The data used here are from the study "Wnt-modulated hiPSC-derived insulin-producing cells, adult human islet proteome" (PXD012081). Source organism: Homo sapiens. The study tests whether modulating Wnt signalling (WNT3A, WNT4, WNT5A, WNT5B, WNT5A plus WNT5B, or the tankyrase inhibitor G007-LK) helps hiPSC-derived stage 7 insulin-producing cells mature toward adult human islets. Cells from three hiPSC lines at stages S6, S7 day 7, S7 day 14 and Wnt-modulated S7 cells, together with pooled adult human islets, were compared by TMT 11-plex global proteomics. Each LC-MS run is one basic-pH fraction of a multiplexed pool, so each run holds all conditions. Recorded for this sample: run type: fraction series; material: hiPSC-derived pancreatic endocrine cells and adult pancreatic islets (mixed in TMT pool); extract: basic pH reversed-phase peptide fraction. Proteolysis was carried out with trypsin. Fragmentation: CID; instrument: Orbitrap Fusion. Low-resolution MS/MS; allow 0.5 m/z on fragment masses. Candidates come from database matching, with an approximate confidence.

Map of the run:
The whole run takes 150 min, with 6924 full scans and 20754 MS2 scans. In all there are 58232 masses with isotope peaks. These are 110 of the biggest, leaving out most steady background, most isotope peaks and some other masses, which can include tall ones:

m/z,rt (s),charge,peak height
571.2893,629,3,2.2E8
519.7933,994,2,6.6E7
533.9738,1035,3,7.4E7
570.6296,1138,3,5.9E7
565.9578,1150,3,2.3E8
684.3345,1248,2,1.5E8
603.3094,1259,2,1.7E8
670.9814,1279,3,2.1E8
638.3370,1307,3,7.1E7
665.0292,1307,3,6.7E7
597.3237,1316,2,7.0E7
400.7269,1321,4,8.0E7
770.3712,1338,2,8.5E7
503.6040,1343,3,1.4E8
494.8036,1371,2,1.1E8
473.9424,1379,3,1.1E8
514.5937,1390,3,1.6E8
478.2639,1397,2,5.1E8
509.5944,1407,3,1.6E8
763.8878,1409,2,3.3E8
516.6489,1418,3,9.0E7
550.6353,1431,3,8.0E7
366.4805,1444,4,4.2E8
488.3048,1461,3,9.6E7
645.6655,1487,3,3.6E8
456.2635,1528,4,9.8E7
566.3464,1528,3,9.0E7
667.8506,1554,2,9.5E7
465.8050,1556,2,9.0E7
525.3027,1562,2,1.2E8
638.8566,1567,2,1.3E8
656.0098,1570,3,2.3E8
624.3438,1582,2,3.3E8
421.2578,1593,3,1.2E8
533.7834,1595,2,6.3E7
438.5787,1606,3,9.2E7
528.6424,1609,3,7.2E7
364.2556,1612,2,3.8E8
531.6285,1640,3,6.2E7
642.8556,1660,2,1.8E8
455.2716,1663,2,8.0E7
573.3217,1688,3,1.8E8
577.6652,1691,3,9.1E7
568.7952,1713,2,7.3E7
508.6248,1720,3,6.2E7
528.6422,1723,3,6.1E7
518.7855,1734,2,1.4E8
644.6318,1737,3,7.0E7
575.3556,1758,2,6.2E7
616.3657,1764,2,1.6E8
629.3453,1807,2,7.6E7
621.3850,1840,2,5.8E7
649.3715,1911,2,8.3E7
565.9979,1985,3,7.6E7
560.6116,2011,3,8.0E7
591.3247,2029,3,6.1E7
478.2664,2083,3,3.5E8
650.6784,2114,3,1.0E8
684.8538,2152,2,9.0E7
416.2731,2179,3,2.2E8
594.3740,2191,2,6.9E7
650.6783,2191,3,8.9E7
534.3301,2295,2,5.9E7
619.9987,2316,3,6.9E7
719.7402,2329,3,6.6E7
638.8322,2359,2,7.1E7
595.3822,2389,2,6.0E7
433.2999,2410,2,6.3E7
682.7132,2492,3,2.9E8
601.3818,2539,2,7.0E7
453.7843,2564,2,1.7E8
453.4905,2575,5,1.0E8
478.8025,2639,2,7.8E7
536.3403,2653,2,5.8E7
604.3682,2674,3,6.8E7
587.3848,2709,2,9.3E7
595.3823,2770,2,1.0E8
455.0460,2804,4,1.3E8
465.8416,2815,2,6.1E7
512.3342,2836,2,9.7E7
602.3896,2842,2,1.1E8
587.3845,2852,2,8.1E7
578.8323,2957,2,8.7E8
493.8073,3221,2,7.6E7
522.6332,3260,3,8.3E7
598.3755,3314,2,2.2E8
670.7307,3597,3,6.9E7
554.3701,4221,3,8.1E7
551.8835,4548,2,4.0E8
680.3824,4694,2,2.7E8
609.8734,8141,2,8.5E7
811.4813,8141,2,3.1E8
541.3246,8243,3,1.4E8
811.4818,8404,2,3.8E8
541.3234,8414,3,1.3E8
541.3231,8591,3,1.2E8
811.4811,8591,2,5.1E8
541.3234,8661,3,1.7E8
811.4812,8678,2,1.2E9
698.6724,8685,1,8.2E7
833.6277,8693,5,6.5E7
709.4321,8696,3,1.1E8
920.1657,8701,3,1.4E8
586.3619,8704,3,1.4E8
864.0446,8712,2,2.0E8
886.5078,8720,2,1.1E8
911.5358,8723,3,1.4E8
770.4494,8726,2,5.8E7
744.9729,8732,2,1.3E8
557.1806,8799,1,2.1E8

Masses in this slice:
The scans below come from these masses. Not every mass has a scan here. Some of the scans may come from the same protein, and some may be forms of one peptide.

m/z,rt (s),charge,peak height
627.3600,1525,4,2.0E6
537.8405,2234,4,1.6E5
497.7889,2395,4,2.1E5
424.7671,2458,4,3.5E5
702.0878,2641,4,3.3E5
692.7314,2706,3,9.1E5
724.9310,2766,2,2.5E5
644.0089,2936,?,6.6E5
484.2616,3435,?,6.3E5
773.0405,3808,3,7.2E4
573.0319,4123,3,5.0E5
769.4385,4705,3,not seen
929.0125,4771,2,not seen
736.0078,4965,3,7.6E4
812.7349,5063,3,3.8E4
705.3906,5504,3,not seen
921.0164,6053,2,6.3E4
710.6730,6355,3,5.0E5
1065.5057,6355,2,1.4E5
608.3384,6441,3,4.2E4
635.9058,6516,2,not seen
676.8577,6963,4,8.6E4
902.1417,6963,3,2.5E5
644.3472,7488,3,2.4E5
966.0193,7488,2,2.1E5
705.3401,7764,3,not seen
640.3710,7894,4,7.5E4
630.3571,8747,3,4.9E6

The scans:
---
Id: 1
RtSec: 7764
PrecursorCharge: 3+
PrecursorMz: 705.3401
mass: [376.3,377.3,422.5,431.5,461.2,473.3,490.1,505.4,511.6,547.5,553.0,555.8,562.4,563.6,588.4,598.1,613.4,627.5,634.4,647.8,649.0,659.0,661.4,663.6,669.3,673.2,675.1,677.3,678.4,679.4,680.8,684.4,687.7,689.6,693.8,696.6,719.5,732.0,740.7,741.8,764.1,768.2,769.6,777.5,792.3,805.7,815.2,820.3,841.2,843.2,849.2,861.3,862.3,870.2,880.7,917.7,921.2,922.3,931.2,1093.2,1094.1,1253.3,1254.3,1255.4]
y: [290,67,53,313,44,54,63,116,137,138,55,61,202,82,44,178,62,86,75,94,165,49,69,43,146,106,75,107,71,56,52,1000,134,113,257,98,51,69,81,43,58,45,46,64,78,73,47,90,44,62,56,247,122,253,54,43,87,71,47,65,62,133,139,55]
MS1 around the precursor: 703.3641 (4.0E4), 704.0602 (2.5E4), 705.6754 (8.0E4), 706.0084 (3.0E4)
Explained peaks: 376.3 y1 +K(+229.16); 562.4 y2 +W; 677.3 y3 +D; 861.3 y5 +PS; 431.5 y5(2+); 661.4 b4; 792.3 b5 +M; 921.2 b6 +E; 1253.3 b9 +GDC(+57.02); 627.5 b9(2+); 719.5 b11(2+) +PS; 870.2 b13(2+) +DW; 547.5 b8(2+) or b3; 377.3 y1+i; 862.3 y5+i
Shortlist:
#1 (+229.16)-LFGNMEGDC(+57.02)PSDWK(+229.16) (99%)

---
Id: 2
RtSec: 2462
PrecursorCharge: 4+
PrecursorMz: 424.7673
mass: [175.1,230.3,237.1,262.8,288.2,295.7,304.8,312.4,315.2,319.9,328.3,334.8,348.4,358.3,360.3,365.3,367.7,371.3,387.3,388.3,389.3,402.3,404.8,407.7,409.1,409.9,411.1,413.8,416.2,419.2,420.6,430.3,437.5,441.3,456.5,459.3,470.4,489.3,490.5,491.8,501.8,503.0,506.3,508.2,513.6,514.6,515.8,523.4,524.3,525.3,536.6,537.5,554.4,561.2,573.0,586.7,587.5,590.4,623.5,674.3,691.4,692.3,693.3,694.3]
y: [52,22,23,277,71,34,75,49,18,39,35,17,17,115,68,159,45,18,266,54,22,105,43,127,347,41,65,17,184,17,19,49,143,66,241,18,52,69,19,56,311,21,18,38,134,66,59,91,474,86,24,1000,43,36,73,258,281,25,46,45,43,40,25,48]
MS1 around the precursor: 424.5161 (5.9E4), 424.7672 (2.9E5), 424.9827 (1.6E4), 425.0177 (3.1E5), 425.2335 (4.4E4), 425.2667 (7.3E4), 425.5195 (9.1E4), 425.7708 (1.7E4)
Explained peaks: 175.1 y1 +R; 288.2 y2 +I; 387.3 y3 +V; 524.3 y4 +H; 262.8 y4(2+); 623.5 y5 +V; 587.5 b1 +(+229.16)-K(+229.16); 365.3 b3(2+) +AA; 501.8 b5(2+) +LC(+57.02); 537.5 b6(2+) +A; 586.7 b7(2+) +V; 437.5 b8(3+) +H; 388.3 y3+i; 525.3 y4+i
Shortlist:
#1 (+229.16)-K(+229.16)AALC(+57.02)AVHVIR (99%)

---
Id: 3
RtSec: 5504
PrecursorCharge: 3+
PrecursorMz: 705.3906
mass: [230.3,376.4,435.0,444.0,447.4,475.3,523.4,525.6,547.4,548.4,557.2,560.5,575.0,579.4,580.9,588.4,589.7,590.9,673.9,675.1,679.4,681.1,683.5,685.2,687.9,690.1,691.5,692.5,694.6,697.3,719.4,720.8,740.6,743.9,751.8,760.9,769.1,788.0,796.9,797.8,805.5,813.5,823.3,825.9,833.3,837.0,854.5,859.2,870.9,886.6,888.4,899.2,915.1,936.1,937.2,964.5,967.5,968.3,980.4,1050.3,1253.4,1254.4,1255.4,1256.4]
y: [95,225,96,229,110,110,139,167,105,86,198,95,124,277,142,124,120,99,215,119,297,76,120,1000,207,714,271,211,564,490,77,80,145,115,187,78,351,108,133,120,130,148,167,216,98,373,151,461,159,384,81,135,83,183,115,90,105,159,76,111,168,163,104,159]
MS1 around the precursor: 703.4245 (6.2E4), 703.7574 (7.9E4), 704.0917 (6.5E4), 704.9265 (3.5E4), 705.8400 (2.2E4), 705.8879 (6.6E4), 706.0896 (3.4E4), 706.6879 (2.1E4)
Explained peaks: none made
Shortlist: not identified

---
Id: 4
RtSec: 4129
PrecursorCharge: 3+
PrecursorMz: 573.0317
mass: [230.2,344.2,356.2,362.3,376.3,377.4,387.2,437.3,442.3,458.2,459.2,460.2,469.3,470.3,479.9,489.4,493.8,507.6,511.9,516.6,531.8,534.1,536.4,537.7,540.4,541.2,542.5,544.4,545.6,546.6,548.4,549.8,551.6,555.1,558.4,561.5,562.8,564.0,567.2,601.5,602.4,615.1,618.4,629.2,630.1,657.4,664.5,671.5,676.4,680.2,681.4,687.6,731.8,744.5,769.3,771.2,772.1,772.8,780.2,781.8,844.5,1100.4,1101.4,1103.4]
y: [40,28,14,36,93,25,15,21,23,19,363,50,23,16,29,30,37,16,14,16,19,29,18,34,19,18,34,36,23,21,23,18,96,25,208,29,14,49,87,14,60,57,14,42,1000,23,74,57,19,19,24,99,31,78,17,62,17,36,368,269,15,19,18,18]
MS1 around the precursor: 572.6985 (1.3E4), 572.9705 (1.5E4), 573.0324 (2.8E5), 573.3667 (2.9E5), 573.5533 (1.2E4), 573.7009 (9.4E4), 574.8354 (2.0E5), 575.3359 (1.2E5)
Explained peaks: 376.3 y1 +K(+229.16); 489.4 y2 +I; 602.4 y3 +L; 630.1 y7(2+); 687.6 y8(2+) +N(+0.98); 344.2 b1 +(+229.16)-N; 459.2 b2 +N(+0.98); 437.3 b4(2+) +GK(+229.16); 493.8 b5(2+) +I; 558.4 b6(2+) +E; 615.1 b7(2+) +L; 671.5 b8(2+) +I; 442.3 b2-NH3; 567.2 prec-H2O(3+); 377.4 y1+i; 460.2 b2+i
Shortlist:
#1 (+229.16)-NN(+0.98)GK(+229.16)IELIK(+229.16) (98%)

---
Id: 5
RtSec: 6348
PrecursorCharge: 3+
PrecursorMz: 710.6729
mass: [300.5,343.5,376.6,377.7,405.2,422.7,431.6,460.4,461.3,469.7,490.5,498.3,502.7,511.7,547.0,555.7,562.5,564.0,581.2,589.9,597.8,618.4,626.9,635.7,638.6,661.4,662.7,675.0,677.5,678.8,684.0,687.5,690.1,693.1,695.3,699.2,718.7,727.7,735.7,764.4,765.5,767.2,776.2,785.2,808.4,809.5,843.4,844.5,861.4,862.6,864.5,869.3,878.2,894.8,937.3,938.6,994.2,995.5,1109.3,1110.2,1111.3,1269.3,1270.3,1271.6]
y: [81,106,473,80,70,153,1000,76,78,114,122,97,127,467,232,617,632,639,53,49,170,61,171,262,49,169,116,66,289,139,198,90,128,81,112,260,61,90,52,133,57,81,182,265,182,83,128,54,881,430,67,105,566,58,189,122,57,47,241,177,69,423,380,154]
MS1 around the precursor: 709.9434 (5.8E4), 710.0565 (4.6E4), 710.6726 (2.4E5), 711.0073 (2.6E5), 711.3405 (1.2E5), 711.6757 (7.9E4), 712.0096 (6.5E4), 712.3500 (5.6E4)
Relative to scan 1, this peptide measures about 16.00 Da heavier. The peaks in common include scan 1's b4, y2, y3, y5 and y5(2+). Shifted by that mass, divided by the ion's charge: scan 1's b5 to 808.4, b6 to 937.3, b9 to 1269.3, b9(2+) to 635.7, b11(2+) to 727.7.
Explained peaks: 562.5 y2 +WK(+229.16); 677.5 y3 +D; 764.4 y4 +S; 861.4 y5 +P; 431.6 y5(2+); 511.7 y6(2+) +C(+57.02); 735.7 y10(2+); 894.8 y13(2+) +FGN; 661.4 b4; 808.4 b5 +M(+15.99); 937.3 b6 +E; 994.2 b7 +G; 555.7 b8(2+) +D; 1269.3 b9 +C(+57.02); 635.7 b9(2+); 684.0 b10(2+) +P; 727.7 b11(2+) +S; 785.2 b12(2+) +D; 878.2 b13(2+) +W; 843.4 y5-H2O; 675.0 b10-H2O(2+); 765.5 y4+i; 809.5 b5+i; 1270.3 b9+i
Shortlist:
#1 (+229.16)-LFGNM(+15.99)EGDC(+57.02)PSDWK(+229.16) (99%)

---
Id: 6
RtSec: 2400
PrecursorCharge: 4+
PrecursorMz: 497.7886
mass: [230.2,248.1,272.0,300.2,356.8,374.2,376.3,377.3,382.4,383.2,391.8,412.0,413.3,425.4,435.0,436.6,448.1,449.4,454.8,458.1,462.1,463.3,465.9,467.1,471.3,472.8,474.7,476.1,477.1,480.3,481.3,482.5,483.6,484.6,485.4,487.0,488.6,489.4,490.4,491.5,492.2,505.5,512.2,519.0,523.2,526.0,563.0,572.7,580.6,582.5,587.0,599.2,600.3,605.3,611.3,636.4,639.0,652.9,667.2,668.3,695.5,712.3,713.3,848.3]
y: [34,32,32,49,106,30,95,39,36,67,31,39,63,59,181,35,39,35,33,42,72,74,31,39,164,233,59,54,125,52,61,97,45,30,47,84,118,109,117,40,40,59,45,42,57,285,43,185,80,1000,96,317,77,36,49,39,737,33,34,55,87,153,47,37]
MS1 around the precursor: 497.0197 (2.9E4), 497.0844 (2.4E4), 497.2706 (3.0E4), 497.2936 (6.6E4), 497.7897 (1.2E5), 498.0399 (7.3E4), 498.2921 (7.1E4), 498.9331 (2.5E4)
Explained peaks: 383.2 y3 +HAR; 512.2 y4 +E; 599.2 y5 +S; 712.3 y6 +I; 356.8 y6(2+); 490.4 b4(2+); 526.0 b5(2+) +A; 582.5 b6(2+) +L; 639.0 b7(2+) +I; 695.5 b8(2+) +I; 600.3 y5+i; 713.3 y6+i
Shortlist:
#1 (+229.16)-K(+229.16)YNDALIISEHAR (99%)

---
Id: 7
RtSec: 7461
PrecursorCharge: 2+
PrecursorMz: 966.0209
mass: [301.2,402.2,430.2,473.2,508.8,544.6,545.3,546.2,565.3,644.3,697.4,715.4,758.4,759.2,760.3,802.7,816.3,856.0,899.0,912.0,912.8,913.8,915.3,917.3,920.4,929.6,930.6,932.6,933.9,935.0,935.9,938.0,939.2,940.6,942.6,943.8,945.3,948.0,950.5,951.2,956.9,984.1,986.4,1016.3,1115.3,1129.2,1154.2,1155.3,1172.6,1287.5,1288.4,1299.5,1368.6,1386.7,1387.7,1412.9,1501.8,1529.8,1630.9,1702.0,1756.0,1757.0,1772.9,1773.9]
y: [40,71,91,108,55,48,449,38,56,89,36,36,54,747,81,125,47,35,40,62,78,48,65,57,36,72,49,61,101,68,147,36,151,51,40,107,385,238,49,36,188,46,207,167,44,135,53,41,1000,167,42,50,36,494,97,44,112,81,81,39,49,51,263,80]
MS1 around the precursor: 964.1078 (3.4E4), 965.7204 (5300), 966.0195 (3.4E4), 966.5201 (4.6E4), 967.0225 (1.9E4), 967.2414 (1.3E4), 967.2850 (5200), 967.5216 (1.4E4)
Explained peaks: 715.4 y6; 802.7 y7 +S; 915.3 y8 +L; 986.4 y9 +A; 1172.6 y11 +GE; 1287.5 y12 +D; 1386.7 y13 +V; 1501.8 y14 +D; 1630.9 y15 +E; 301.2 b1 +(+229.16)-A; 430.2 b2 +E; 545.3 b3 +D; 644.3 b4 +V; 759.2 b5 +D; 816.3 b6 +G; 945.3 b7 +E; 1016.3 b8 +A; 1129.2 b9 +L; 1529.8 b13; 697.4 y6-H2O; 1368.6 y13-H2O; 1299.5 b11-H2O; 917.3 a7; 956.9 prec-H2O(2+); 546.2 b3+i; 760.3 b5+i; 1288.4 y12+i; 1387.7 y13+i
Shortlist:
#1 (+229.16)-AEDVDGEALSTLVLNR (99%)

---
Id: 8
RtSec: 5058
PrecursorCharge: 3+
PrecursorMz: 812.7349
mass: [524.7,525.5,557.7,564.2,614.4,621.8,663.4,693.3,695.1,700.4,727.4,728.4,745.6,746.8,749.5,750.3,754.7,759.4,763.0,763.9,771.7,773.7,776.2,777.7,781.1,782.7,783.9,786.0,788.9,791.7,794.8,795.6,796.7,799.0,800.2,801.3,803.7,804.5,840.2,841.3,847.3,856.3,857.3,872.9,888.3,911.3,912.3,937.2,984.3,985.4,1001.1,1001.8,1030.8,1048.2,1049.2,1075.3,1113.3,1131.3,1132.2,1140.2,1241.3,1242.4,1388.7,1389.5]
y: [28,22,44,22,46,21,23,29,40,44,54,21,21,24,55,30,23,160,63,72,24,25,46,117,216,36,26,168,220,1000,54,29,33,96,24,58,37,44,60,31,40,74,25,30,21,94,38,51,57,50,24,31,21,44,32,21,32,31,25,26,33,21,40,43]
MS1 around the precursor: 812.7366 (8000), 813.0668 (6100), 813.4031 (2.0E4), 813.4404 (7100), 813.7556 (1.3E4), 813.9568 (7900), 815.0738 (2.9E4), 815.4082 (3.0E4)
Explained peaks: 564.2 y4; 693.3 y5 +E; 840.2 y6 +F; 911.3 y7 +A; 1048.2 y8 +H; 524.7 y8(2+); 614.4 b3 +(+229.16)-QQQ; 727.4 b4 +L; 856.3 b5 +E; 984.3 b6 +Q; 1113.3 b7 +E; 1388.7 b9 +QF; 799.0 b11(2+) +HA; 728.4 b4+i; 841.3 y6+i; 857.3 b5+i; 912.3 y7+i; 1049.2 y8+i; 1389.5 b9+i
Shortlist:
#1 (+229.16)-QQQLEQEQFHAFEEM(+15.99)IR (99%)

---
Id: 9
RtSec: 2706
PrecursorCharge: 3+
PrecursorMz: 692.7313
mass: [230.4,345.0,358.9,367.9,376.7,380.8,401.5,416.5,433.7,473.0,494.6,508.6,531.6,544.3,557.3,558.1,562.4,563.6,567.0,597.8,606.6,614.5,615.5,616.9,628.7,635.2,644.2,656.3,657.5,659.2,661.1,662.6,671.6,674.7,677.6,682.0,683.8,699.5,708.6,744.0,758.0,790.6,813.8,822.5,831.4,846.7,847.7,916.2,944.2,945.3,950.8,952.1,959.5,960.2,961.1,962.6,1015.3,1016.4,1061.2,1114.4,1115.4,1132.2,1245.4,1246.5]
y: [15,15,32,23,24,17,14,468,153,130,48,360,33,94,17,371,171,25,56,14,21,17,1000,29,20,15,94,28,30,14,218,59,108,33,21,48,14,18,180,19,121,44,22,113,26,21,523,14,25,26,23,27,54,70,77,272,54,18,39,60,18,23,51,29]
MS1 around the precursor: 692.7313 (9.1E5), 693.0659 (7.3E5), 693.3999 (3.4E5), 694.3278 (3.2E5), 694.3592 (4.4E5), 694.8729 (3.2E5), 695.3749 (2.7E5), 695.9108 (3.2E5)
Explained peaks: 562.4 y3 +EGK(+229.16); 661.1 y4 +V; 847.7 y6 +GE; 962.6 y7 +N(+0.98); 567.0 y9(2+) +AV; 831.4 b3 +(+229.16)-K(+229.16)ED; 416.5 b3(2+); 508.6 b5(2+) +IA; 558.1 b6(2+) +V; 615.5 b7(2+) +N(+0.98); 708.6 b9(2+) +GE; 758.0 b10(2+) +V; 822.5 b11(2+) +E; 544.3 y3-H2O; 945.3 y7-NH3; 473.0 b4(2+) or y7-H2O(2+); 644.2 b8(2+) or y4-NH3; 563.6 y3+i
Shortlist:
#1 (+229.16)-K(+229.16)EDIAVN(+0.98)GEVEGK(+229.16) (99%)

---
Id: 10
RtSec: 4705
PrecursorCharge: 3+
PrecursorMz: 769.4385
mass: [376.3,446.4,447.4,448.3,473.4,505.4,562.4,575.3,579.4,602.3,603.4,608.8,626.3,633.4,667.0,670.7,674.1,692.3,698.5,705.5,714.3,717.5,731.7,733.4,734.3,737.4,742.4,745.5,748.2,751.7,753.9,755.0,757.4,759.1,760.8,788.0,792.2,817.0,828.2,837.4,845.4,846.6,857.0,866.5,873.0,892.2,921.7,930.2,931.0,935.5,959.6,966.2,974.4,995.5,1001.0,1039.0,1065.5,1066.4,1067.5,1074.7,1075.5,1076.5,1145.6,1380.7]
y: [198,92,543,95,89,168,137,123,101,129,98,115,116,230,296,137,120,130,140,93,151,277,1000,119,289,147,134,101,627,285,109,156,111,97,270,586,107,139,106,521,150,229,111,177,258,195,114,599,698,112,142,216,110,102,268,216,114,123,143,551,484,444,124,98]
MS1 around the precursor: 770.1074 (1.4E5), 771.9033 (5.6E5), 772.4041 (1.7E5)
Explained peaks: 376.3 y1 +K(+229.16); 447.4 y2 +A; 562.4 y3 +D; 633.4 y4 +A; 817.0 y11(2+); 866.5 y12(2+) +V; 995.5 y14(2+) +EE; 446.4 b2 +(+229.16)-SE; 575.3 b3 +E; 745.5 b5 +VA; 846.6 b6 +T; 602.3 b7(2+) +K(+229.16); 667.0 b8(2+) +E; 731.7 b9(2+) +E; 788.0 b10(2+) +L; 837.4 b11(2+) +V; 873.0 b12(2+) +A; 966.2 b14(2+) +DA; 921.7 b13-H2O(2+); 931.0 y13(2+) or b13(2+); 448.3 y2+i
Shortlist:
#1 (+229.16)-SEEVATK(+229.16)EELVADAK(+229.16) (99%)

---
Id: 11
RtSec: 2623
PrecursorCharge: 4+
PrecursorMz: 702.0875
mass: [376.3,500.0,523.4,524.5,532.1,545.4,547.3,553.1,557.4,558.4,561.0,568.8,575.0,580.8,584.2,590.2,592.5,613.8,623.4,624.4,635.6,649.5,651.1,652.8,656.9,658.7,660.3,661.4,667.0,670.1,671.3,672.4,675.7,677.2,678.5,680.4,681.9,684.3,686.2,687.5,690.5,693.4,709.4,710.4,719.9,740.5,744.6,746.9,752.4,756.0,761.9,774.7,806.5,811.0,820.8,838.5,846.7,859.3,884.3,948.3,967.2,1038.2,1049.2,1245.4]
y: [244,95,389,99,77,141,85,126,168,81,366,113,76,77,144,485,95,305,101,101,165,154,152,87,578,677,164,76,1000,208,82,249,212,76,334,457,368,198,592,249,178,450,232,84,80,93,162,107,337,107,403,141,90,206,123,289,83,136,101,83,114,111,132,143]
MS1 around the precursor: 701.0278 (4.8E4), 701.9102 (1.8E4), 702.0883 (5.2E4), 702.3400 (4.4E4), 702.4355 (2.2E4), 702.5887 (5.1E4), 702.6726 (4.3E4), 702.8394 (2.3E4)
Explained peaks: 376.3 y1 +K(+229.16); 523.4 y2 +F; 709.4 y3 +W; 838.5 y4 +E; 1245.4 y18(2+); 687.5 b4; 500.0 b7(2+) +SHS; 557.4 b8(2+) +D; 678.5 b10(2+) +QN; 884.3 b13(2+) +M(+15.99)HQ; 590.2 b13(3+); 613.8 b14(3+) +A; 656.9 b15(3+) +E; 1049.2 b16(2+) +E; 761.9 b17(3+) +W; 575.0 y7-H2O(2+); 524.5 y2+i; 710.4 y3+i
Shortlist:
#1 (+229.16)-SQLESHSDQNM(+15.99)HQAEEWFK(+229.16) (99%)

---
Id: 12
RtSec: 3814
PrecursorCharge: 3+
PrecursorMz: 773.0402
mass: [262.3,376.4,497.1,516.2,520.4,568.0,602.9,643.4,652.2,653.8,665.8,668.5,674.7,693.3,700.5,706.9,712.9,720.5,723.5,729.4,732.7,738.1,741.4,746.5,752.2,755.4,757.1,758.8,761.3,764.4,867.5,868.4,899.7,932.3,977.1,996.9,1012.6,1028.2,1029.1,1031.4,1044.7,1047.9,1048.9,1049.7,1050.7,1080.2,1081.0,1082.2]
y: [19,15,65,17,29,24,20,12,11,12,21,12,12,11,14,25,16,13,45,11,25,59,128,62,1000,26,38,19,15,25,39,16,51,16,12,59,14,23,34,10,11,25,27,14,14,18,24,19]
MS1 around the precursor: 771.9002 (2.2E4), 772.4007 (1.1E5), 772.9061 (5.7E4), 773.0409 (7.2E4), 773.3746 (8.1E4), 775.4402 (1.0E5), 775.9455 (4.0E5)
Explained peaks: 520.4 y4; 602.9 y8(2+); 732.7 y10(2+) +QM; 899.7 b11(2+); 723.5 y10-H2O(2+)
Shortlist:
#1 (+229.16)-AC(+57.02)M(+15.99)VFQMPDK(+229.16)DEESR (80%)
#2 (+229.16)-AC(+57.02)MVFQM(+15.99)PDK(+229.16)DEESR (5%)
Same sequence; the site is what is uncertain.

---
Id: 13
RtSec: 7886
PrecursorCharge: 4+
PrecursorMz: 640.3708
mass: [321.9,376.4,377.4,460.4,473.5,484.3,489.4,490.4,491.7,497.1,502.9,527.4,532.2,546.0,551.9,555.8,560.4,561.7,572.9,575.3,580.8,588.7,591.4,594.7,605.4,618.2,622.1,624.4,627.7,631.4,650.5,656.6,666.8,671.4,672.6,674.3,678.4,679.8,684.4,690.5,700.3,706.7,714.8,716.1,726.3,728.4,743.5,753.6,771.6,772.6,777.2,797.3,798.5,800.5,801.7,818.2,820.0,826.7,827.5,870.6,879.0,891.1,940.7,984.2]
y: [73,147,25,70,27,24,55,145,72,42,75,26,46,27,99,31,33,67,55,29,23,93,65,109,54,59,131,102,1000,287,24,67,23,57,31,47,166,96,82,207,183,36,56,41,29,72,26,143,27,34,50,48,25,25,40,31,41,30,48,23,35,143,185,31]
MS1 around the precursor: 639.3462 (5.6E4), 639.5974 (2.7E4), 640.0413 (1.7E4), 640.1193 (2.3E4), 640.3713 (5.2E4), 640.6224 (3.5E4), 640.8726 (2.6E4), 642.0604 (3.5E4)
Explained peaks: 376.4 y1 +K(+229.16); 490.4 y2 +N; 591.4 y3 +T; 678.4 y4 +S; 870.6 y11(2+); 671.4 b5; 753.6 b10(2+); 891.1 b12(2+) +FQ; 940.7 b13(2+) +V; 627.7 b13(3+); 377.4 y1+i
Shortlist:
#1 (+229.16)-ISGALFTNDK(+229.16)FQVSTNK(+229.16) selected as M+1 (99%)

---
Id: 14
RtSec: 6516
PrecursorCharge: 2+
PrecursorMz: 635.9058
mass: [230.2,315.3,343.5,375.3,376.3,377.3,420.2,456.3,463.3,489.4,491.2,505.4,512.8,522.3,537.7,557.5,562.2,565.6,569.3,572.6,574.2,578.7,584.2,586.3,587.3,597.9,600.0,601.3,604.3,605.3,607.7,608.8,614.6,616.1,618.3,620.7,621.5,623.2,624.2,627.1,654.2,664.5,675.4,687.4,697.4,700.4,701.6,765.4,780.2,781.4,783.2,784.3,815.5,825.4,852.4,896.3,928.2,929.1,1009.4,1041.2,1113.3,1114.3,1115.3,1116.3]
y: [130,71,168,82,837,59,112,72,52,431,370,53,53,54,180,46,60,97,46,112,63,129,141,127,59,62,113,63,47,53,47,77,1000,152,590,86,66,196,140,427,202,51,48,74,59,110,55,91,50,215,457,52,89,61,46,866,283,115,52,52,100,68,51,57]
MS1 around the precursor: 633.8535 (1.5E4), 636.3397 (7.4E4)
Explained peaks: 375.3 y3 +LSR; 574.2 y5 +QA; 687.4 y6 +L; 815.5 y7 +Q; 928.2 y8 +L; 584.2 b3 +(+229.16)-LLQ; 697.4 b4 +L; 825.4 b5 +Q; 896.3 b6 +A; 1009.4 b7 +L; 627.1 prec-H2O(2+); 929.1 y8+i
Shortlist:
#1 (+229.16)-LLQLQALSR (99%)

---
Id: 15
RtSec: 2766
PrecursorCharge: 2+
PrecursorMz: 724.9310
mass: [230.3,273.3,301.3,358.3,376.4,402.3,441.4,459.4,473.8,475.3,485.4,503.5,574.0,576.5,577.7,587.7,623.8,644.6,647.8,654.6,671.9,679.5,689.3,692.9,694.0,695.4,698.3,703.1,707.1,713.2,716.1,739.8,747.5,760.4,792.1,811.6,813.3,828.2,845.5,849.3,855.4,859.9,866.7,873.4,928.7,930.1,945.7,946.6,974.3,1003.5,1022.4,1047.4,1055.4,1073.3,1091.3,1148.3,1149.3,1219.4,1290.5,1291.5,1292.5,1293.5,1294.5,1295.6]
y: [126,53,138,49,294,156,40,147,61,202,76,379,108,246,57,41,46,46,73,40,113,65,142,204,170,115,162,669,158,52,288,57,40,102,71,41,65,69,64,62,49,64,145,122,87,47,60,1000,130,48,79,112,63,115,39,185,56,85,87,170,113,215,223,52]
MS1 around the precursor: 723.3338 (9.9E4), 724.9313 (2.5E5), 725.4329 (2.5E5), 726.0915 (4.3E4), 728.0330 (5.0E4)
Explained peaks: 376.4 y1 +K(+229.16); 576.5 y3 +TV; 689.3 y4 +I; 946.6 y6 +PC(+57.02); 473.8 y6(2+); 301.3 b1 +(+229.16)-A; 402.3 b2 +T; 503.5 b3 +T; 760.4 b5 +PC(+57.02); 873.4 b6 +I; 974.3 b7 +T; 358.3 y1-H2O; 485.4 b3-H2O; 855.4 b6-H2O; 273.3 a1; 845.5 a6; 475.3 y2 or a3; 716.1 prec-H2O(2+)
Shortlist:
#1 (+229.16)-ATTPC(+57.02)ITVK(+229.16) (99%)

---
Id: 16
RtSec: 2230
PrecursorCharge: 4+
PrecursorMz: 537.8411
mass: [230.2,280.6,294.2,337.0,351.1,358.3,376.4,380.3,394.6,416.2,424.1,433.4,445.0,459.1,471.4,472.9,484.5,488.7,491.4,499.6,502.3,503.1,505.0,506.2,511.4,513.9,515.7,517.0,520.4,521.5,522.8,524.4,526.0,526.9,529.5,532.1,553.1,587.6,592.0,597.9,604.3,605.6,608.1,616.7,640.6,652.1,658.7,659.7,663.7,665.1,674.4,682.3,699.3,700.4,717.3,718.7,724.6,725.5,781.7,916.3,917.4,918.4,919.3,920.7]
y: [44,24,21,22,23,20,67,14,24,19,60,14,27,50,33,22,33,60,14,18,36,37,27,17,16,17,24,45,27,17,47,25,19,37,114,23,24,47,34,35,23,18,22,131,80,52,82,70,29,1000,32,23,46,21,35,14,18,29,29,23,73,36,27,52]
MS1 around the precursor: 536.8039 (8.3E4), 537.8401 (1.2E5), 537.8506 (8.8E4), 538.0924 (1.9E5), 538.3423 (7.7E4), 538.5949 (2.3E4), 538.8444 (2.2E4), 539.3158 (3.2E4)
Explained peaks: 376.4 y1 +K(+229.16); 616.7 y6(2+)
Shortlist:
#1 (+229.16)-K(+229.16)LSEQEELK(+229.16)K(+229.16) (99%)

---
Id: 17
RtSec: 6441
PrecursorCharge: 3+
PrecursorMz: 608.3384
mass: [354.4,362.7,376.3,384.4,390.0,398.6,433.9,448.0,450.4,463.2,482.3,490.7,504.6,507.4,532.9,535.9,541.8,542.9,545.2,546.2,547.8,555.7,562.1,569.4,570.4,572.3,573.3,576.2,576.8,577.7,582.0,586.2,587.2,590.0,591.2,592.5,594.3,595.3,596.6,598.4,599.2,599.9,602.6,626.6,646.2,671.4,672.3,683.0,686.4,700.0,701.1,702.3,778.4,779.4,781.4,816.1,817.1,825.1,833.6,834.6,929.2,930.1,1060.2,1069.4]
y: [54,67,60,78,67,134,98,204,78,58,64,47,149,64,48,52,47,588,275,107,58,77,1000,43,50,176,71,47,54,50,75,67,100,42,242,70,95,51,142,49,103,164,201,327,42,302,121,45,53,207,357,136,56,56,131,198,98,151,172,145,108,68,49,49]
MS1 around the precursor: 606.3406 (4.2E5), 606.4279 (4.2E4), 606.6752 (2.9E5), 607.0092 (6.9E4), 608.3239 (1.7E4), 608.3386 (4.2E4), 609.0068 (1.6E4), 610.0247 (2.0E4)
Explained peaks: 572.3 y4; 701.1 y5 +E; 816.1 y6 +D; 929.2 y7 +I; 398.6 b5(2+); 448.0 b6(2+) +V; 504.6 b7(2+) +I; 562.1 b8(2+) +D; 626.6 b9(2+) +E; 700.0 b10(2+) +F; 781.4 b11(2+) +Y; 825.1 b12(2+) +S; 482.3 b2-NH3; 778.4 b5-NH3; 573.3 y4+i; 702.3 y5+i; 817.1 y6+i; 930.1 y7+i
Shortlist:
#1 (+229.16)-RIPQAVIDEFYSR (99%)

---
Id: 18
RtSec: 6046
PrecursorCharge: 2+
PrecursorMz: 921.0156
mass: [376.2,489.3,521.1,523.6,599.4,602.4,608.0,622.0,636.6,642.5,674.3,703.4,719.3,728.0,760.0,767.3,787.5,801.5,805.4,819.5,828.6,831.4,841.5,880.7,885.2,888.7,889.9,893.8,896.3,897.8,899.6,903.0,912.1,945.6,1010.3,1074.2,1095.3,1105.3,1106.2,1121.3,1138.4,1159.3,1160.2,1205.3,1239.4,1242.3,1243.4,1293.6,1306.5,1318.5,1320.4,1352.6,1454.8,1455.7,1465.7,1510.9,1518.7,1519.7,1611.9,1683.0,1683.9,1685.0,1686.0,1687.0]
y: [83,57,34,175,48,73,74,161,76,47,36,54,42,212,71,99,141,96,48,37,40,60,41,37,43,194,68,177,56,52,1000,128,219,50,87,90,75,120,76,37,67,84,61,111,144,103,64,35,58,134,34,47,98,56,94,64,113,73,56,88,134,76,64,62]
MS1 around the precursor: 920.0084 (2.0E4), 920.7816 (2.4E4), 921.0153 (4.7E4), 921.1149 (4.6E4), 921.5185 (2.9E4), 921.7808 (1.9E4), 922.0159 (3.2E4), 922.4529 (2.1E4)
Explained peaks: 376.2 y1 +K(+229.16); 767.3 y4 +MIF; 896.3 y5 +E; 1010.3 y6 +N; 1138.4 y7 +Q; 1239.4 y8 +T; 1352.6 y9 +L; 602.4 b4; 703.4 b5 +T; 831.4 b6 +Q; 1074.2 b8 +NE; 1205.3 b9 +M; 1318.5 b10 +I; 1465.7 b11 +F; 1121.3 y7-NH3; 912.1 prec-H2O(2+)
Shortlist:
#1 (+229.16)-TGTLTQNEMIFK(+229.16) (99%)

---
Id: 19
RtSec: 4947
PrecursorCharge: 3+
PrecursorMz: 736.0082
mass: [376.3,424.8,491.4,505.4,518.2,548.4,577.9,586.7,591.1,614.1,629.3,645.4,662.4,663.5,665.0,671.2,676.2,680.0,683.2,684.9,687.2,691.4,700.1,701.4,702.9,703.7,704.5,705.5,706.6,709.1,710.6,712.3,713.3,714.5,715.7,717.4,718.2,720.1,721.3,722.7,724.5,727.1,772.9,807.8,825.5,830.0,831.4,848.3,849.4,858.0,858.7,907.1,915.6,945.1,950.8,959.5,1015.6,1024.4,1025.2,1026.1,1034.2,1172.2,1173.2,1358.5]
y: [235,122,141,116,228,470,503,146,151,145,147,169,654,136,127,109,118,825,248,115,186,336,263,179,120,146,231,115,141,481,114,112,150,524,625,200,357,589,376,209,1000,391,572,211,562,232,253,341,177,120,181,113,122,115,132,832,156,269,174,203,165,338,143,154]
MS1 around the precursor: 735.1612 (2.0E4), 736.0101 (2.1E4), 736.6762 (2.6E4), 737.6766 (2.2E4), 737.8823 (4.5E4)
Explained peaks: 376.3 y1 +K(+229.16); 491.4 y2 +D; 548.4 y3 +G; 662.4 y4 +N; 848.3 y5 +W; 424.8 y5(2+); 691.4 y9(2+); 825.5 b5; 505.4 b7(2+) +PS; 586.7 b8(2+) +Y; 1358.5 b9 +W; 680.0 b9(2+); 772.9 b10(2+) +W; 830.0 b11(2+) +N; 858.7 b12(2+) +G; 645.4 y4-NH3; 831.4 y5-NH3; 577.9 b8-H2O(2+); 907.1 b13-H2O(2+); 663.5 y4+i; 849.4 y5+i
Shortlist:
#1 (+229.16)-C(+57.02)STSC(+57.02)PSYWWNGDK(+229.16) (99%)

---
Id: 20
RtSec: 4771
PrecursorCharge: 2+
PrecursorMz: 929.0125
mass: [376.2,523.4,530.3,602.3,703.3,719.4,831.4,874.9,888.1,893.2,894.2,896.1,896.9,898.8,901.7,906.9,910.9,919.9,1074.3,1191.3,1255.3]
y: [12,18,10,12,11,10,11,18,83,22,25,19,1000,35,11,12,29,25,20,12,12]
Against scan 18, the neutral mass is about 15.99 Da heavier. Recurring here: that scan's b6, b8 and y1.
Explained peaks: 376.2 y1 +K(+229.16); 831.4 b6; 1074.3 b8 +NE; 919.9 prec-H2O(2+)
Shortlist:
#1 (+229.16)-TGTLTQNEM(+15.99)IFK(+229.16) (90%)

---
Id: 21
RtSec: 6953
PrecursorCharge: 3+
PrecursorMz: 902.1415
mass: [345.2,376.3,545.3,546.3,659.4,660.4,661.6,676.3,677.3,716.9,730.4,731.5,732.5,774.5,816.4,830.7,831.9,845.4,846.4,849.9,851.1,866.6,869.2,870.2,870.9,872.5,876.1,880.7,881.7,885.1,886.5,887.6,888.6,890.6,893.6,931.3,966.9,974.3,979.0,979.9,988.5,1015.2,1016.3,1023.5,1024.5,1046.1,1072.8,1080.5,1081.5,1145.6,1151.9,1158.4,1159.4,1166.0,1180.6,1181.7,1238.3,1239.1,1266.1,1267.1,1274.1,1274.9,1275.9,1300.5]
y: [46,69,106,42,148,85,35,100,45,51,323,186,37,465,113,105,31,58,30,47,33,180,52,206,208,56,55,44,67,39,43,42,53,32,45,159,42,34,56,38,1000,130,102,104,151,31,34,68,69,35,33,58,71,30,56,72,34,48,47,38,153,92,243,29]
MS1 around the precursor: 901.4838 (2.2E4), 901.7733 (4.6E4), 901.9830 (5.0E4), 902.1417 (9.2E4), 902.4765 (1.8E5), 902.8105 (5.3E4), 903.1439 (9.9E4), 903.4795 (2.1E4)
Explained peaks: 376.3 y1 +K(+229.16); 659.4 y3 +PW; 730.4 y4 +A; 880.7 y11(2+); 931.3 y12(2+) +T; 1015.2 y14(2+) +PA; 1080.5 y15(2+) +M; 1180.6 y17(2+) +AE; 345.2 b1 +(+229.16)-D; 545.3 b3 +AE; 676.3 b4 +M; 830.7 b11(2+); 988.5 b14(2+) +AED; 1023.5 b15(2+) +A; 816.4 a6 or y10(2+); 546.3 b3+i; 677.3 b4+i; 731.5 y4+i
Shortlist:
#1 (+229.16)-DAEMPATEK(+229.16)DLAEDAPWK(+229.16) (99%)

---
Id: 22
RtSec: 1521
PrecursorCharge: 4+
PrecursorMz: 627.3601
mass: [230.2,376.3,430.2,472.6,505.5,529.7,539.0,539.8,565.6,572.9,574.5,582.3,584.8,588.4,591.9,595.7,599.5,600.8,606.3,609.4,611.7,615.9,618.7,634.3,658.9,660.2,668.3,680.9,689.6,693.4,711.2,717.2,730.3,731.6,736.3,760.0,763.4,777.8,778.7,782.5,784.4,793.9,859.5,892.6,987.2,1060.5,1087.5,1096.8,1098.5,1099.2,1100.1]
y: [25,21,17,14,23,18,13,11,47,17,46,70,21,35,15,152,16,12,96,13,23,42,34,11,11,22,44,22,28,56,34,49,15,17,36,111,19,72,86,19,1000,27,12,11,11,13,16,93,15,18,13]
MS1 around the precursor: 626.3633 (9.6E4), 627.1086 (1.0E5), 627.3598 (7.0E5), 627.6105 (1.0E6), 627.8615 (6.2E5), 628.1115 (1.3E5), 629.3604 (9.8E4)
Explained peaks: 376.3 y1 +K(+229.16); 689.6 y7(2+); 660.2 y11(3+); 693.4 y12(3+) +V; 736.3 y13(3+) +E; 565.6 b7(2+)
Shortlist:
#1 (+229.16)-AEVGK(+229.16)GEQK(+229.16)EEEEK(+229.16) (99%)

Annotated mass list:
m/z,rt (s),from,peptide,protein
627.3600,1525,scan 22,(+229.16)-AEVGK(+229.16)GEQK(+229.16)EEEEK(+229.16),NEFM
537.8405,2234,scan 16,(+229.16)-K(+229.16)LSEQEELK(+229.16)K(+229.16),SMCHD1
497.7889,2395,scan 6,(+229.16)-K(+229.16)YNDALIISEHAR,RIGI
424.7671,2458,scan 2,(+229.16)-K(+229.16)AALC(+57.02)AVHVIR,AP1G1
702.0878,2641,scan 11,(+229.16)-SQLESHSDQNM(+15.99)HQAEEWFK(+229.16),NEFM
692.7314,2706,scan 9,(+229.16)-K(+229.16)EDIAVN(+0.98)GEVEGK(+229.16),NEFM
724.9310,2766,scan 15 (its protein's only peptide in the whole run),(+229.16)-ATTPC(+57.02)ITVK(+229.16),HECW2 (rests on one peptide)
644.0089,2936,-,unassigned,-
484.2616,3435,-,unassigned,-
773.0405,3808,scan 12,(+229.16)-AC(+57.02)M(+15.99)VFQMPDK(+229.16)DEESR (site uncertain),RIGI
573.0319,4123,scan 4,(+229.16)-NN(+0.98)GK(+229.16)IELIK(+229.16),EIF3B
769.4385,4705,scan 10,(+229.16)-SEEVATK(+229.16)EELVADAK(+229.16),NEFM
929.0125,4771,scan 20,(+229.16)-TGTLTQNEM(+15.99)IFK(+229.16),ATP9A (or a close relative)
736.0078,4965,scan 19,(+229.16)-C(+57.02)STSC(+57.02)PSYWWNGDK(+229.16),SDHB
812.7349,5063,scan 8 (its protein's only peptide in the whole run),(+229.16)-QQQLEQEQFHAFEEM(+15.99)IR,STAMBP (rests on one peptide)
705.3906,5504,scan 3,unassigned,-
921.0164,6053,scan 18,(+229.16)-TGTLTQNEMIFK(+229.16),ATP9A (or a close relative)
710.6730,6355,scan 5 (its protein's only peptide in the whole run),(+229.16)-LFGNM(+15.99)EGDC(+57.02)PSDWK(+229.16),TFRC (rests on one peptide)
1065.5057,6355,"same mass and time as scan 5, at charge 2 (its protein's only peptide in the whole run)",(+229.16)-LFGNM(+15.99)EGDC(+57.02)PSDWK(+229.16),TFRC (rests on one peptide)
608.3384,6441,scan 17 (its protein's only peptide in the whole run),(+229.16)-RIPQAVIDEFYSR,ATP6V1B1 (rests on one peptide)
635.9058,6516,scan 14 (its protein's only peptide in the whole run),(+229.16)-LLQLQALSR,WNT10B (rests on one peptide)
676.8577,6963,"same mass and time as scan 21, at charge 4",(+229.16)-DAEMPATEK(+229.16)DLAEDAPWK(+229.16),FLNA
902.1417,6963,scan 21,(+229.16)-DAEMPATEK(+229.16)DLAEDAPWK(+229.16),FLNA
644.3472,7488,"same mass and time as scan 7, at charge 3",(+229.16)-AEDVDGEALSTLVLNR,HSPD1
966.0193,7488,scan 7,(+229.16)-AEDVDGEALSTLVLNR,HSPD1
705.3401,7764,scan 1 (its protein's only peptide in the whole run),(+229.16)-LFGNMEGDC(+57.02)PSDWK(+229.16),TFRC (rests on one peptide)
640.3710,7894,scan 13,(+229.16)-ISGALFTNDK(+229.16)FQVSTNK(+229.16) selected as M+1,SMCHD1
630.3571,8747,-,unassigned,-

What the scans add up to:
- Scans 6 and 12: 2 peptides of Antiviral innate immune response receptor RIG-I (RIGI, O95786). These scans cover residues 519-533 and 547-559 of its 925 residues.
- Scans 9, 10, 11 and 22: 4 peptides of Neurofilament medium polypeptide (NEFM, P07197). These scans cover residues 275-293, 592-606, 694-707 and 797-809 of its 916 residues.
- Scans 13 and 16: 2 peptides of Structural maintenance of chromosomes flexible hinge domain-containing protein 1 (SMCHD1, A6NHR9). These scans cover residues 509-525 and 1695-1704 of its 2005 residues.